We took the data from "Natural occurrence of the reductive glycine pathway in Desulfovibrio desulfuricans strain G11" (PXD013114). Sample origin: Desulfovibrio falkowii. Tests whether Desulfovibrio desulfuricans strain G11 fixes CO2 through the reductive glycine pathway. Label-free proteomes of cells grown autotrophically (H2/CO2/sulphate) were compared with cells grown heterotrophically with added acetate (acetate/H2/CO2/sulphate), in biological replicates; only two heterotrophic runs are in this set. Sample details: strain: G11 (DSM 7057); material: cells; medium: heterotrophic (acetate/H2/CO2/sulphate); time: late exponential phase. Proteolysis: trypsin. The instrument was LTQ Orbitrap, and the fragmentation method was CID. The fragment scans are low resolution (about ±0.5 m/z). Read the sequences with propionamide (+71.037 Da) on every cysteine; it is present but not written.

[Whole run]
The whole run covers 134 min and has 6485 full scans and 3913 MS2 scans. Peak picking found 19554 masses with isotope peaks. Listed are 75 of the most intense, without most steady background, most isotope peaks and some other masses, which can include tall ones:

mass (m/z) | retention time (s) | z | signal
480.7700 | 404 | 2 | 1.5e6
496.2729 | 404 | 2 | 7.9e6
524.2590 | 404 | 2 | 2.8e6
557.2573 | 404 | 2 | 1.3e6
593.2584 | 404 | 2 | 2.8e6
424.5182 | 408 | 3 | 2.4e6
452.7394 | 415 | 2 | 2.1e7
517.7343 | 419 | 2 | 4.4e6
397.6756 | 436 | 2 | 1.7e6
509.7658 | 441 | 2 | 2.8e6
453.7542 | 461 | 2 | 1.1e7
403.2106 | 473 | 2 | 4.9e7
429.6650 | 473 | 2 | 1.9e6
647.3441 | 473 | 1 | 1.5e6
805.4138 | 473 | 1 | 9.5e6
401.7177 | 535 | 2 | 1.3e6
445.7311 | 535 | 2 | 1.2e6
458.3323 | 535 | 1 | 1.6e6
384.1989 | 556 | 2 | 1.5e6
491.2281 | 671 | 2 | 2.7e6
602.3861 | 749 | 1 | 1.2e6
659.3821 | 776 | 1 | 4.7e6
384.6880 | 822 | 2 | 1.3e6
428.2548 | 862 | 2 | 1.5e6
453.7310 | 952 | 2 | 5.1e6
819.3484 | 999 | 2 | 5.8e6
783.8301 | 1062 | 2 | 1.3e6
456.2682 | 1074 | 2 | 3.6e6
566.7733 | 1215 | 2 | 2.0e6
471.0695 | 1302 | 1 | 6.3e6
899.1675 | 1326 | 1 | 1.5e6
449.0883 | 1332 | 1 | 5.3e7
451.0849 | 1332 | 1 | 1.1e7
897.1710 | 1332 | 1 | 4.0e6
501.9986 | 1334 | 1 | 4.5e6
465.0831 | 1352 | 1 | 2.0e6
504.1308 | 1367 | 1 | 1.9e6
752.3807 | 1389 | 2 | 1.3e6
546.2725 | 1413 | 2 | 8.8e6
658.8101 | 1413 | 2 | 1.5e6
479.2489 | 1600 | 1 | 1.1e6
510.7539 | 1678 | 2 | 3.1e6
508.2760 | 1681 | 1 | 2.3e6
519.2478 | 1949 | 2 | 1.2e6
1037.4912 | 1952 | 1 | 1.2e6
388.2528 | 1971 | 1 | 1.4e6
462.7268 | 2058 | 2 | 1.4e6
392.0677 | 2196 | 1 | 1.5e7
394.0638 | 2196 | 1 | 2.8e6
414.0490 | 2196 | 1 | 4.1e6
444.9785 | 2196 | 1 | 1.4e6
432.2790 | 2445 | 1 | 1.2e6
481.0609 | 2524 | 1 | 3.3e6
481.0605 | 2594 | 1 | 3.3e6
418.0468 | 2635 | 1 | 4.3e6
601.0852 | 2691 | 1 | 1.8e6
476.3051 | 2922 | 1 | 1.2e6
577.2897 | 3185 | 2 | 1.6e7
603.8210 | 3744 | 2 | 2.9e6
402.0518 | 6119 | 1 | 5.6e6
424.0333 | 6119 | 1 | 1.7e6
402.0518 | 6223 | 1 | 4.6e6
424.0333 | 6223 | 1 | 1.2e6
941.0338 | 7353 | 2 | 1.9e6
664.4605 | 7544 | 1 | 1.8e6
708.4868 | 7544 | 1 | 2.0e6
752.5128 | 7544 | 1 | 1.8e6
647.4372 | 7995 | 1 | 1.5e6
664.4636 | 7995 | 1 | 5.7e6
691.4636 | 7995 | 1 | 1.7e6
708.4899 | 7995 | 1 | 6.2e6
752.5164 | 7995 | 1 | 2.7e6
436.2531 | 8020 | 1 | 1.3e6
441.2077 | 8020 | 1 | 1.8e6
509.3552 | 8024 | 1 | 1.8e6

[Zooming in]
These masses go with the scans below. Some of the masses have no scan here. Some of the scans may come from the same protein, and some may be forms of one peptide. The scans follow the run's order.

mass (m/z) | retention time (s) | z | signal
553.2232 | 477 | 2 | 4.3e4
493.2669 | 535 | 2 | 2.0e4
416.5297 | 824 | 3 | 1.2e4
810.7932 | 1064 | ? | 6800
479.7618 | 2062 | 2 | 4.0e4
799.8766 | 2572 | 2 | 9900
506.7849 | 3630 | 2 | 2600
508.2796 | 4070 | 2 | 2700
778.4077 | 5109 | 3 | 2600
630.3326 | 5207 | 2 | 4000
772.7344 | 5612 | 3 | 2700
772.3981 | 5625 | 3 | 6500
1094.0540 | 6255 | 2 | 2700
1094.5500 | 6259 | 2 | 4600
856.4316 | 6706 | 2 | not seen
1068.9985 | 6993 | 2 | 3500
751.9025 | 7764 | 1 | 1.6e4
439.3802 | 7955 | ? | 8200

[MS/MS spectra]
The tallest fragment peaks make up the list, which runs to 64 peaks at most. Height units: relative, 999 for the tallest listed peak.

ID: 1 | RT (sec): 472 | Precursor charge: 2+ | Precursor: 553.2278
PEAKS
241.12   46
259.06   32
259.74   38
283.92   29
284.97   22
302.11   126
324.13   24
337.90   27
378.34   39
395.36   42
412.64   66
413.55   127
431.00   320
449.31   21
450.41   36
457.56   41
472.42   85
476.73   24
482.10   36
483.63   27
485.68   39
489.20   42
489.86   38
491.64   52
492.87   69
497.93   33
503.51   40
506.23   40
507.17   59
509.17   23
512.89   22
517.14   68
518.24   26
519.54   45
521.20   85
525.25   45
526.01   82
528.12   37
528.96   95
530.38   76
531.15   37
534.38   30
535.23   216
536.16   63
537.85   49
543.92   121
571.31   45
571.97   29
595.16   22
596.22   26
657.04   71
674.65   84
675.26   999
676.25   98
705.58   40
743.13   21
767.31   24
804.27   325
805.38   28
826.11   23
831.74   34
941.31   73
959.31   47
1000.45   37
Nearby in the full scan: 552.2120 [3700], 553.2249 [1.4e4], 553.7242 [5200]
Assigned peaks: [(675.26, "y(6)"), (804.27, "y(7) +E"), (302.11, "b(3) +DGE"), (431.00, "b(4) +E"), (528.12, "b(5) +P"), (959.31, "b(9)"), (767.31, "b(8)-H2O"), (941.31, "b(9)-H2O"), (543.92, "prec-H2O++"), (676.25, "y(6) 13C"), (805.38, "y(7) 13C")]
Likeliest peptide: DGEEPEAGCK, 99%

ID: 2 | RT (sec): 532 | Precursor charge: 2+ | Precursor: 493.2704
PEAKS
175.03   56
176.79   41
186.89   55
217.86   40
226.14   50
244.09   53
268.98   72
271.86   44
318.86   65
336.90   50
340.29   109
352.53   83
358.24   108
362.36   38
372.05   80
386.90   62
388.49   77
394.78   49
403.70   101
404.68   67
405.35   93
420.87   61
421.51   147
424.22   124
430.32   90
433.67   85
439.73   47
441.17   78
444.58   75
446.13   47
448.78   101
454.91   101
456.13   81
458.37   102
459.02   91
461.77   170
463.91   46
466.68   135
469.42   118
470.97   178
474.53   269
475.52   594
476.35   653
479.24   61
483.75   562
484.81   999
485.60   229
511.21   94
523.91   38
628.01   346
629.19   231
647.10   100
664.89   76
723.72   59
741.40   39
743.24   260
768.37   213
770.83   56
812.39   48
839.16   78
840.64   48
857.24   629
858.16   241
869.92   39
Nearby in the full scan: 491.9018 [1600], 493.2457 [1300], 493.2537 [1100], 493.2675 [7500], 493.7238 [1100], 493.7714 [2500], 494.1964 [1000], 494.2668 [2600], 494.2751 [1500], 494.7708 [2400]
Assigned peaks: [(217.86, "y(2) +AK"), (628.01, "y(6)"), (743.24, "y(7) +D"), (372.05, "y(7)++"), (857.24, "y(8) +N"), (358.24, "b(3) +KND"), (454.91, "b(4) +P"), (768.37, "b(7) +ELA"), (226.14, "b(2)-NH3"), (858.16, "y(8) 13C")]
Likeliest peptide: KNDPELAAK, 95%

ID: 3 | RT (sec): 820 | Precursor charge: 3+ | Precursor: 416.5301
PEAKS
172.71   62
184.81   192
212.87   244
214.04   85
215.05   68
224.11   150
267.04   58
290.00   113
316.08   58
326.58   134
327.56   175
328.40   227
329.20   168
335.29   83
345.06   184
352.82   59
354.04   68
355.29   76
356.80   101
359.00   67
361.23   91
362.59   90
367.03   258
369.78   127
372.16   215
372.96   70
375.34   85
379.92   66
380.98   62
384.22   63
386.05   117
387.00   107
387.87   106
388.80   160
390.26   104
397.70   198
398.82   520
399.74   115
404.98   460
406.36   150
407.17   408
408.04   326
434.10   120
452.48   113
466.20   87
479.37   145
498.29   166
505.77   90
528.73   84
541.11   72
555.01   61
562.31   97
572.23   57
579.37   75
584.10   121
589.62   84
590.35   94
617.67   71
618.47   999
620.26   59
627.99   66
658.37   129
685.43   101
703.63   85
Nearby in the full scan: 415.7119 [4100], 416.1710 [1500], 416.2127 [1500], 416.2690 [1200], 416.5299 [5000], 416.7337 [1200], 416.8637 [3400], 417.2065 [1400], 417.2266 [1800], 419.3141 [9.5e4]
Assigned peaks: [(290.00, "y(2) +DR"), (404.98, "y(3) +D"), (579.37, "y(4) +C"), (498.29, "b(4)"), (335.29, "b(6)++ +GN")]
Likeliest peptide: VRIEGNCDDR, 95%

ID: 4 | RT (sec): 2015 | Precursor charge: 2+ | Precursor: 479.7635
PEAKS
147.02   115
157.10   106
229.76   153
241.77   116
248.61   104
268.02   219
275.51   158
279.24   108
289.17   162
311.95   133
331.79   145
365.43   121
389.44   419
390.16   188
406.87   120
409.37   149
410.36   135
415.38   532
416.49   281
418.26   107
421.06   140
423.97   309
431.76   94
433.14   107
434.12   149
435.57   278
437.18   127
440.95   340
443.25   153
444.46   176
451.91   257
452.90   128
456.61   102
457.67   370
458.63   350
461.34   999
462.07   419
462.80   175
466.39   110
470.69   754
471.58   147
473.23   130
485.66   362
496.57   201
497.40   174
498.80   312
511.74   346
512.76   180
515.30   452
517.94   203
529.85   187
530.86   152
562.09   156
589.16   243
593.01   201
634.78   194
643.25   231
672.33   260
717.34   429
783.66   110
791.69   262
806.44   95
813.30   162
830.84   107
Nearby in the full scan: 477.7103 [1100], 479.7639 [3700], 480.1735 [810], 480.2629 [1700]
Assigned peaks: [(147.02, "y(1) +K"), (589.16, "y(5)"), (717.34, "y(6) +Q"), (440.95, "b(5)"), (470.69, "prec-H2O++")]
Likeliest peptide: AGLQAEIEK, 98%

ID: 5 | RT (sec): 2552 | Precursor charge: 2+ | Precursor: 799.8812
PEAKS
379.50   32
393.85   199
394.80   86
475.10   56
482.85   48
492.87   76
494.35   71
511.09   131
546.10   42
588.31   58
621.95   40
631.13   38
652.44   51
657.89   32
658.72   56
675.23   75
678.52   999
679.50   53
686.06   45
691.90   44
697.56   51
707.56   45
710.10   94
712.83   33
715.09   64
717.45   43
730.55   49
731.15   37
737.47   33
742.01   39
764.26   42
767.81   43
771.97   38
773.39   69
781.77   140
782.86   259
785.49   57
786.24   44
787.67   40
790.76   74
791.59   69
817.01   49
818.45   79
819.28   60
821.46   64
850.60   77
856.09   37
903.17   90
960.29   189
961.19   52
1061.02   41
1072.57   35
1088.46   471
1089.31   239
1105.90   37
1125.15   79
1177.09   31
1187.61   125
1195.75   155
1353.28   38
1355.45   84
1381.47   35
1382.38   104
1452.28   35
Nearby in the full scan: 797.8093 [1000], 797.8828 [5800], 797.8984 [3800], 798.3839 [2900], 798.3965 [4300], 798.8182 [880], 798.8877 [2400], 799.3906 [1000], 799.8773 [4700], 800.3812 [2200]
Assigned peaks: [(475.10, "y(4)"), (546.10, "y(5) +A"), (675.23, "y(6) +E"), (903.17, "y(8) +NN"), (960.29, "y(9) +G"), (1088.46, "y(10) +Q"), (1187.61, "y(11) +V"), (1355.45, "y(13) +PA"), (678.52, "y(13)++"), (511.09, "b(5)"), (1381.47, "b(13)"), (393.85, "b(4)-H2O"), (790.76, "prec-H2O++"), (961.19, "y(9) 13C"), (1089.31, "y(10) 13C")]
Likeliest peptide: ENPAVQGNNEAAWAK, 99%

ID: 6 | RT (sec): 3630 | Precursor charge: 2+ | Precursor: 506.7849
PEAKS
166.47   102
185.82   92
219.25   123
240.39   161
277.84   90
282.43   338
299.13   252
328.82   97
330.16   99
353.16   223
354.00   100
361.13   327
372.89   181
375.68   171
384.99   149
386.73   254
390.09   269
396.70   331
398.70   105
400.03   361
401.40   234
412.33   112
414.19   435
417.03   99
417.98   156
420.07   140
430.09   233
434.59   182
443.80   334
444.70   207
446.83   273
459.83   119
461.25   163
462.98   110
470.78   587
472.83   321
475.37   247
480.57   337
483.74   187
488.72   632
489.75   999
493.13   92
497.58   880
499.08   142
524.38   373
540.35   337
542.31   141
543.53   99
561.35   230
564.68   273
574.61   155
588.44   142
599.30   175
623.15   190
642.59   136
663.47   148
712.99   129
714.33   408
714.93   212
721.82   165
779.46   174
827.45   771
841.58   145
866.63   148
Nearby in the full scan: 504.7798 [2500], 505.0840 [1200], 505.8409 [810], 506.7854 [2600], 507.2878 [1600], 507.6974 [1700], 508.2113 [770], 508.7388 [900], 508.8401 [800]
Assigned peaks: [(599.30, "y(5)"), (714.33, "y(6) +D"), (827.45, "y(7) +L"), (299.13, "b(3) +ANL"), (414.19, "b(4) +D"), (493.13, "b(5)-H2O"), (497.58, "prec-H2O++")]
Likeliest peptide: ANLDPILEK, 95%

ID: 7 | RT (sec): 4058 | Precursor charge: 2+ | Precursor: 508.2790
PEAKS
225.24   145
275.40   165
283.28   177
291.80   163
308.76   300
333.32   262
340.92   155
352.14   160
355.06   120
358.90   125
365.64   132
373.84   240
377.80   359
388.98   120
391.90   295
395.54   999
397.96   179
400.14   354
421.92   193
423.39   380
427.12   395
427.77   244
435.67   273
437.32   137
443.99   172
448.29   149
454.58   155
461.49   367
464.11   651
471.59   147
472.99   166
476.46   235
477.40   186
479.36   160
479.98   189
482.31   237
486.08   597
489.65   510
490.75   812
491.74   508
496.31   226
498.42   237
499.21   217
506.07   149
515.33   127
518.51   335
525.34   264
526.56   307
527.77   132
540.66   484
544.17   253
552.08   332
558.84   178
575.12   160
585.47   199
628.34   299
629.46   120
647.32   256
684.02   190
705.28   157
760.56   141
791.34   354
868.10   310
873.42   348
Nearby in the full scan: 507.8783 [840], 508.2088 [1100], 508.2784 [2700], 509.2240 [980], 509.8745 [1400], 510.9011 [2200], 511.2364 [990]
Assigned peaks: [(333.32, "y(3) +GEK"), (461.49, "y(4) +Q"), (647.32, "y(5) +W"), (760.56, "y(6) +I"), (873.42, "y(7) +L"), (437.32, "y(7)++"), (472.99, "y(8)++ +A")]
Likeliest peptide: AALIWQGEK, 90%

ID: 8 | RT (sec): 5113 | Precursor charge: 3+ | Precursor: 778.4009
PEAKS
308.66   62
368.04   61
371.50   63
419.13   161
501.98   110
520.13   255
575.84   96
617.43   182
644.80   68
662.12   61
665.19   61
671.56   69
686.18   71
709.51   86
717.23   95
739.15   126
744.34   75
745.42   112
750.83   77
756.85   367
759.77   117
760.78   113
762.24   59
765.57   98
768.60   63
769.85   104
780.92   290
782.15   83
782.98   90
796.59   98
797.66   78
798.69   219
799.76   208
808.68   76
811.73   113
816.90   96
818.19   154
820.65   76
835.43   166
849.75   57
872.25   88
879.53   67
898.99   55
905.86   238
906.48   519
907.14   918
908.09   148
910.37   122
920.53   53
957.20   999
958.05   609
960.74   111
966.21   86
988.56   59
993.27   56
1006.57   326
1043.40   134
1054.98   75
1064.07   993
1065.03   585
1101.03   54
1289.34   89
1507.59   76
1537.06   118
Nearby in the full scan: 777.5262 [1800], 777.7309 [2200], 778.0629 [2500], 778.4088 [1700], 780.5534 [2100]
Assigned peaks: [(644.80, "y(11)++"), (808.68, "y(15)++"), (906.48, "y(17)++ +PV"), (957.20, "y(18)++ +T"), (1006.57, "y(19)++ +V"), (1064.07, "y(20)++ +D"), (419.13, "b(4)"), (520.13, "b(5) +T"), (1043.40, "b(11)"), (745.42, "y(6)-H2O"), (1054.98, "y(20)-H2O++"), (617.43, "y(5)-NH3 or b(6)")]
Likeliest peptide: GM[+15.9949]DVTPVAQGAPTPETEFVLKK selected as M+2, 90%

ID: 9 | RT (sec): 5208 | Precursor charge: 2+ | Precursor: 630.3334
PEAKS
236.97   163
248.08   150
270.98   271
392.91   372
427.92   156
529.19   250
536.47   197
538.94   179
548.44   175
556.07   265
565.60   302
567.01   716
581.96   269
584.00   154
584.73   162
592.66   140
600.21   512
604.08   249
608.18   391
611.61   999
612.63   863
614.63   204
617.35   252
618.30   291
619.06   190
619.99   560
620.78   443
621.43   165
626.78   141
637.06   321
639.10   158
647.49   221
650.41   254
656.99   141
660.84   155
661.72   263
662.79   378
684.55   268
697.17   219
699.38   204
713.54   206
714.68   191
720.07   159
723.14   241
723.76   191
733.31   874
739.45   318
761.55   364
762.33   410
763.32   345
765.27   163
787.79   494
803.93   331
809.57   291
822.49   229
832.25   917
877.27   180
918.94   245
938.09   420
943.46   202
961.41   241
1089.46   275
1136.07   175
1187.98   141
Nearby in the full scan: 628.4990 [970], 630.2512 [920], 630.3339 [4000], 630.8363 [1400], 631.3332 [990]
Assigned peaks: [(619.99, "y(5)"), (733.31, "y(6) +I"), (832.25, "y(7) +V"), (961.41, "y(8) +E"), (1089.46, "y(10) +GA"), (943.46, "b(9)"), (270.98, "a(4)"), (621.43, "prec-H2O++")]
Likeliest peptide: GLGAEVICEGLK, 90%

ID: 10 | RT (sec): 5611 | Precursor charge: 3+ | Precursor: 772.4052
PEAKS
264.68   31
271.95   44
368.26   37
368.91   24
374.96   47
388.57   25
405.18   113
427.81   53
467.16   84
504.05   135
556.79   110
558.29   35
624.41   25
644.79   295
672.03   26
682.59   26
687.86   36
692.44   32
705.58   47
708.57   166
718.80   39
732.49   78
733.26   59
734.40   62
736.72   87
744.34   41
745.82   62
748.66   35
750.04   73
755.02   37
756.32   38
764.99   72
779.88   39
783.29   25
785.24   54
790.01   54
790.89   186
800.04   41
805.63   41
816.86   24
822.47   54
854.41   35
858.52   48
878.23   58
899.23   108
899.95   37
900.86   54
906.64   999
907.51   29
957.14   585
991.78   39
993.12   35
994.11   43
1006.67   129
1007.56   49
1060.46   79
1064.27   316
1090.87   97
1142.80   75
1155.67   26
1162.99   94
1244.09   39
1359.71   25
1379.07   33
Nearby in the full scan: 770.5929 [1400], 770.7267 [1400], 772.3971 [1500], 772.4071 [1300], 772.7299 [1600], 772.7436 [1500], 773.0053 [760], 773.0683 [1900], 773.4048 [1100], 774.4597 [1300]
Assigned peaks: [(644.79, "y(11)++"), (1359.71, "y(12) +A"), (708.57, "y(13)++ +G"), (906.64, "y(17)++"), (957.14, "y(18)++ +T"), (1006.67, "y(19)++ +V"), (1064.27, "y(20)++ +D"), (504.05, "b(5)"), (899.23, "b(9)"), (467.16, "y(13)-H2O+++ or y(13)-NH3+++")]
Likeliest peptide: GMDVTPVAQGAPTPETEFVLKK, 90%

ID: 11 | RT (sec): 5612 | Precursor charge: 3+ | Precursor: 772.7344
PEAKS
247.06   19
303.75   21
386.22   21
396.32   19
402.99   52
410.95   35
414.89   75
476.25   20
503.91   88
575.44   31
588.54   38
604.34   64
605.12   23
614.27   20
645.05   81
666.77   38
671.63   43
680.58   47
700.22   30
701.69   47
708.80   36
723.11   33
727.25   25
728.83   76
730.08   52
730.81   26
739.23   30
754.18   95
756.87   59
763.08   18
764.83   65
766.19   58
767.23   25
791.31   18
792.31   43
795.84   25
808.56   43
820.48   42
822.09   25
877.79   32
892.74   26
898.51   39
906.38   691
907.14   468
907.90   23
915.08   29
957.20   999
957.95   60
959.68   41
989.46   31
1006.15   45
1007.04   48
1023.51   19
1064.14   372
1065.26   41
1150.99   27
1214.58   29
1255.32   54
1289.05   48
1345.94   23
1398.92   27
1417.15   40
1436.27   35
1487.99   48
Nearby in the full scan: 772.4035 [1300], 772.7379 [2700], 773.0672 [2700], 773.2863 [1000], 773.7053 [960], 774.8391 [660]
Assigned peaks: [(645.05, "y(11)++"), (708.80, "y(13)++ +GA"), (808.56, "y(15)++ +AQ"), (906.38, "y(17)++ +PV"), (957.20, "y(18)++ +T"), (1064.14, "y(20)++ +DV"), (402.99, "b(4)"), (503.91, "b(5) +T"), (700.22, "b(7) +PV"), (754.18, "b(8)-NH3")]
Likeliest peptide: GMDVTPVAQGAPTPETEFVLKK selected as M+1, 90%

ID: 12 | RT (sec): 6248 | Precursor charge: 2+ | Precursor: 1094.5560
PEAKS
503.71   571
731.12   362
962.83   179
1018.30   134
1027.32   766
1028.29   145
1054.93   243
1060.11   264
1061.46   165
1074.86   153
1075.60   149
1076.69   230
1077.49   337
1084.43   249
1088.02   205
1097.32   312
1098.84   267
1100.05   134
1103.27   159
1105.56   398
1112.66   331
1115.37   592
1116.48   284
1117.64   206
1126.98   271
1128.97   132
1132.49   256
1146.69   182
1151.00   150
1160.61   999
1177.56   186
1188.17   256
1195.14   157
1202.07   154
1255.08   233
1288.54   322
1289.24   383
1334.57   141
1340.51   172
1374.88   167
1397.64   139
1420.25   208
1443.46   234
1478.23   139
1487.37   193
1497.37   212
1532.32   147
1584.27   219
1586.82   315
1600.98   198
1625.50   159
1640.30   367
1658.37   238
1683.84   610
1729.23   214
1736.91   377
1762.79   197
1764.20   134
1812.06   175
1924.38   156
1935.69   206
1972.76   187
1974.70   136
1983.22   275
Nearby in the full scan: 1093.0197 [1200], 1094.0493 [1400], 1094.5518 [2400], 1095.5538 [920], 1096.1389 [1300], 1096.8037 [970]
Assigned peaks: [(1160.61, "y(10)"), (1288.54, "y(12) +GA"), (1586.82, "y(15) +VAQ"), (1683.84, "y(16) +P"), (1027.32, "b(11)"), (1028.29, "b(11) 13C")]
Likeliest peptide: GMDVTPVAQGAPTPETEFVLK selected as M+1, 55%

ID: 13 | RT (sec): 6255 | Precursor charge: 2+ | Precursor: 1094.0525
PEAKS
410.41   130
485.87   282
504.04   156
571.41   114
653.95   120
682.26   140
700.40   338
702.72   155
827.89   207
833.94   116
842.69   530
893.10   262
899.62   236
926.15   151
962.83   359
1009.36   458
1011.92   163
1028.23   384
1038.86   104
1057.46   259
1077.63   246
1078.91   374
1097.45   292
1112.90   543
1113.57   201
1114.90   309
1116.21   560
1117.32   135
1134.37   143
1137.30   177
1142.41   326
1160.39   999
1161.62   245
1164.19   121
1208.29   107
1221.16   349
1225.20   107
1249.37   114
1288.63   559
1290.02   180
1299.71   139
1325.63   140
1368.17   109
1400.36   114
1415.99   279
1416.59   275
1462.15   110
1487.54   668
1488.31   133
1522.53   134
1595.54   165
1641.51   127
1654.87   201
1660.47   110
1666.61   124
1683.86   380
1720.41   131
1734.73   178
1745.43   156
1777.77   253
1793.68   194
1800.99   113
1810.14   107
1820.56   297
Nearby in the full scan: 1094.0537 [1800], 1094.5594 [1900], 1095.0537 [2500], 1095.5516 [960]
Relative to scan 10, the neutral mass is about 128.10 Da lighter. The peaks in common include that scan's b(5) and b(9). Moved by the same mass, divided by the ion's charge: that scan's y(17)++ to 842.69 (y(16)++ here), y(18)++ to 893.10 (y(17)++ here).
Assigned peaks: [(1160.39, "y(10)"), (1288.63, "y(12) +GA"), (1416.59, "y(13) +Q"), (1487.54, "y(14) +A"), (1683.86, "y(16) +PV"), (842.69, "y(16)++"), (893.10, "y(17)++ +T"), (504.04, "b(5)"), (700.40, "b(7) +PV"), (899.62, "b(9) +AQ"), (682.26, "b(7)-H2O"), (1009.36, "b(11)-H2O")]
Likeliest peptide: GMDVTPVAQGAPTPETEFVLK, 90%

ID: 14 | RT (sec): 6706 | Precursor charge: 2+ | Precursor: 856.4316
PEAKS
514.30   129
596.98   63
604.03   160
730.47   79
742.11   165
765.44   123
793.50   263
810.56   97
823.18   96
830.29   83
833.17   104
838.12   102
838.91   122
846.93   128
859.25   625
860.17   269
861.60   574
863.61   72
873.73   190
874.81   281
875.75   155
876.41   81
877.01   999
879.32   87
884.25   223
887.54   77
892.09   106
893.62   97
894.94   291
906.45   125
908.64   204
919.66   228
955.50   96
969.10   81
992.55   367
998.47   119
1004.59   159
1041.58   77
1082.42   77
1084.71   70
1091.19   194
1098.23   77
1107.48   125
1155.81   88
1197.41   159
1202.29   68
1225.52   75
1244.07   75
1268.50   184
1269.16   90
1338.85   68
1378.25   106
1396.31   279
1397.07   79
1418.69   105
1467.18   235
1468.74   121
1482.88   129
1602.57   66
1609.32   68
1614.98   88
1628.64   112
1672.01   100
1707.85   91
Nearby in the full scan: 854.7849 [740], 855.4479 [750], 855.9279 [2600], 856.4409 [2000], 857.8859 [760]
Assigned peaks: [(514.30, "y(5)"), (992.55, "y(9)"), (1107.48, "y(10) +D"), (1482.88, "y(13) +YLV"), (1197.41, "b(10)"), (1268.50, "b(11) +A"), (604.03, "b(5) or y(11)++"), (742.11, "y(7) or y(13)++"), (846.93, "prec-H2O++")]
Likeliest peptide: DLYLVDYSDLAQAPK selected as M+1, 99%

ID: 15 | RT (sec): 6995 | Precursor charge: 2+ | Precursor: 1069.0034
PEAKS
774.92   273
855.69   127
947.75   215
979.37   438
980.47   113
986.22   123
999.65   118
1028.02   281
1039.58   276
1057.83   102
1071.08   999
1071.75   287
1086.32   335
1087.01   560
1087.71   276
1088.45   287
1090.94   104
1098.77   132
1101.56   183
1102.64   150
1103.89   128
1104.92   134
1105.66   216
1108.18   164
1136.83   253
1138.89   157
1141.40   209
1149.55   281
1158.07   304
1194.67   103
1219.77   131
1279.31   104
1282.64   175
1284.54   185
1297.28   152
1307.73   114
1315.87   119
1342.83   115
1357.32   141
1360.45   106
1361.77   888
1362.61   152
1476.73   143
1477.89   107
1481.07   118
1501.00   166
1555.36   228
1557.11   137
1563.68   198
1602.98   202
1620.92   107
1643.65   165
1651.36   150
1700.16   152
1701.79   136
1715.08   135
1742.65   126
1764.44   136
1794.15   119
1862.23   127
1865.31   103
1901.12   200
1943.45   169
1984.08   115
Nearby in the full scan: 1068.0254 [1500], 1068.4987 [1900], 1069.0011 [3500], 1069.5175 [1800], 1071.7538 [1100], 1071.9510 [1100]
Assigned peaks: [(979.37, "y(9)"), (1149.55, "y(11) +AV"), (1361.77, "y(13) +PD"), (1476.73, "y(14) +D"), (1563.68, "y(15) +S"), (980.47, "y(9) 13C"), (1362.61, "y(13) 13C"), (1477.89, "y(14) 13C")]
Likeliest peptide: IEGDASSDPDAVSAFAEDVLK selected as M+1, 85%

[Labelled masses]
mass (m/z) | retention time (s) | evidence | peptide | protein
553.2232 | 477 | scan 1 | DGEEPEAGCK | acs
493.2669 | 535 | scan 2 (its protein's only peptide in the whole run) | KNDPELAAK | pgk (rests on one peptide)
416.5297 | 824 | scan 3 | VRIEGNCDDR | pal
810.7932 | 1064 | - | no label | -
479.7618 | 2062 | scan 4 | AGLQAEIEK | inorganic diphosphatase (A0ABQ0E8F7)
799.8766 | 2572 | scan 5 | ENPAVQGNNEAAWAK | pal
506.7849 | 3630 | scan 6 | ANLDPILEK | acs
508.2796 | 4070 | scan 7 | AALIWQGEK | acs
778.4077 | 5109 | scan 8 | GM[+15.9949]DVTPVAQGAPTPETEFVLKK selected as M+2 | inorganic diphosphatase (A0ABQ0E8F7)
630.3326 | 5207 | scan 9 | GLGAEVICEGLK | Flavodoxin (A0ABQ0E525)
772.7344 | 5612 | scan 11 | GMDVTPVAQGAPTPETEFVLKK selected as M+1 | inorganic diphosphatase (A0ABQ0E8F7)
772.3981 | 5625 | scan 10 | GMDVTPVAQGAPTPETEFVLKK | inorganic diphosphatase (A0ABQ0E8F7)
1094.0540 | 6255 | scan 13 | GMDVTPVAQGAPTPETEFVLK | inorganic diphosphatase (A0ABQ0E8F7)
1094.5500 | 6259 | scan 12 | GMDVTPVAQGAPTPETEFVLK selected as M+1 (uncertain) | inorganic diphosphatase (A0ABQ0E8F7), if the peptide is right
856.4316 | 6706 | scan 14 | DLYLVDYSDLAQAPK selected as M+1 | inorganic diphosphatase (A0ABQ0E8F7)
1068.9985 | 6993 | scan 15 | IEGDASSDPDAVSAFAEDVLK selected as M+1 | Flavodoxin (A0ABQ0E525)
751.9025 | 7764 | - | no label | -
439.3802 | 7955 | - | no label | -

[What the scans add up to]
- Scans 1, 6 and 7: 3 peptides of Acetate--CoA ligase (acs, A0ABQ0E5F7). These scans cover residues 103-111, 210-218 and 466-475 of its 682 residues.
- Scans 3 and 5: 2 peptides of Peptidoglycan-associated lipoprotein (pal, A0ABQ0E8Z8). These scans cover residues 82-91 and 130-144 of its 155 residues.
- Scans 4, 8, 10, 11, 13 and 14: 4 peptides of inorganic diphosphatase (Defa_15280, A0ABQ0E8F7). These scans cover residues 30-51, 67-81 and 230-238 of its 305 residues. Scan 12 may belong here too.
- Scans 9 and 15: 2 peptides of Flavodoxin (Defa_02390, A0ABQ0E525). These scans cover residues 114-146 of its 148 residues.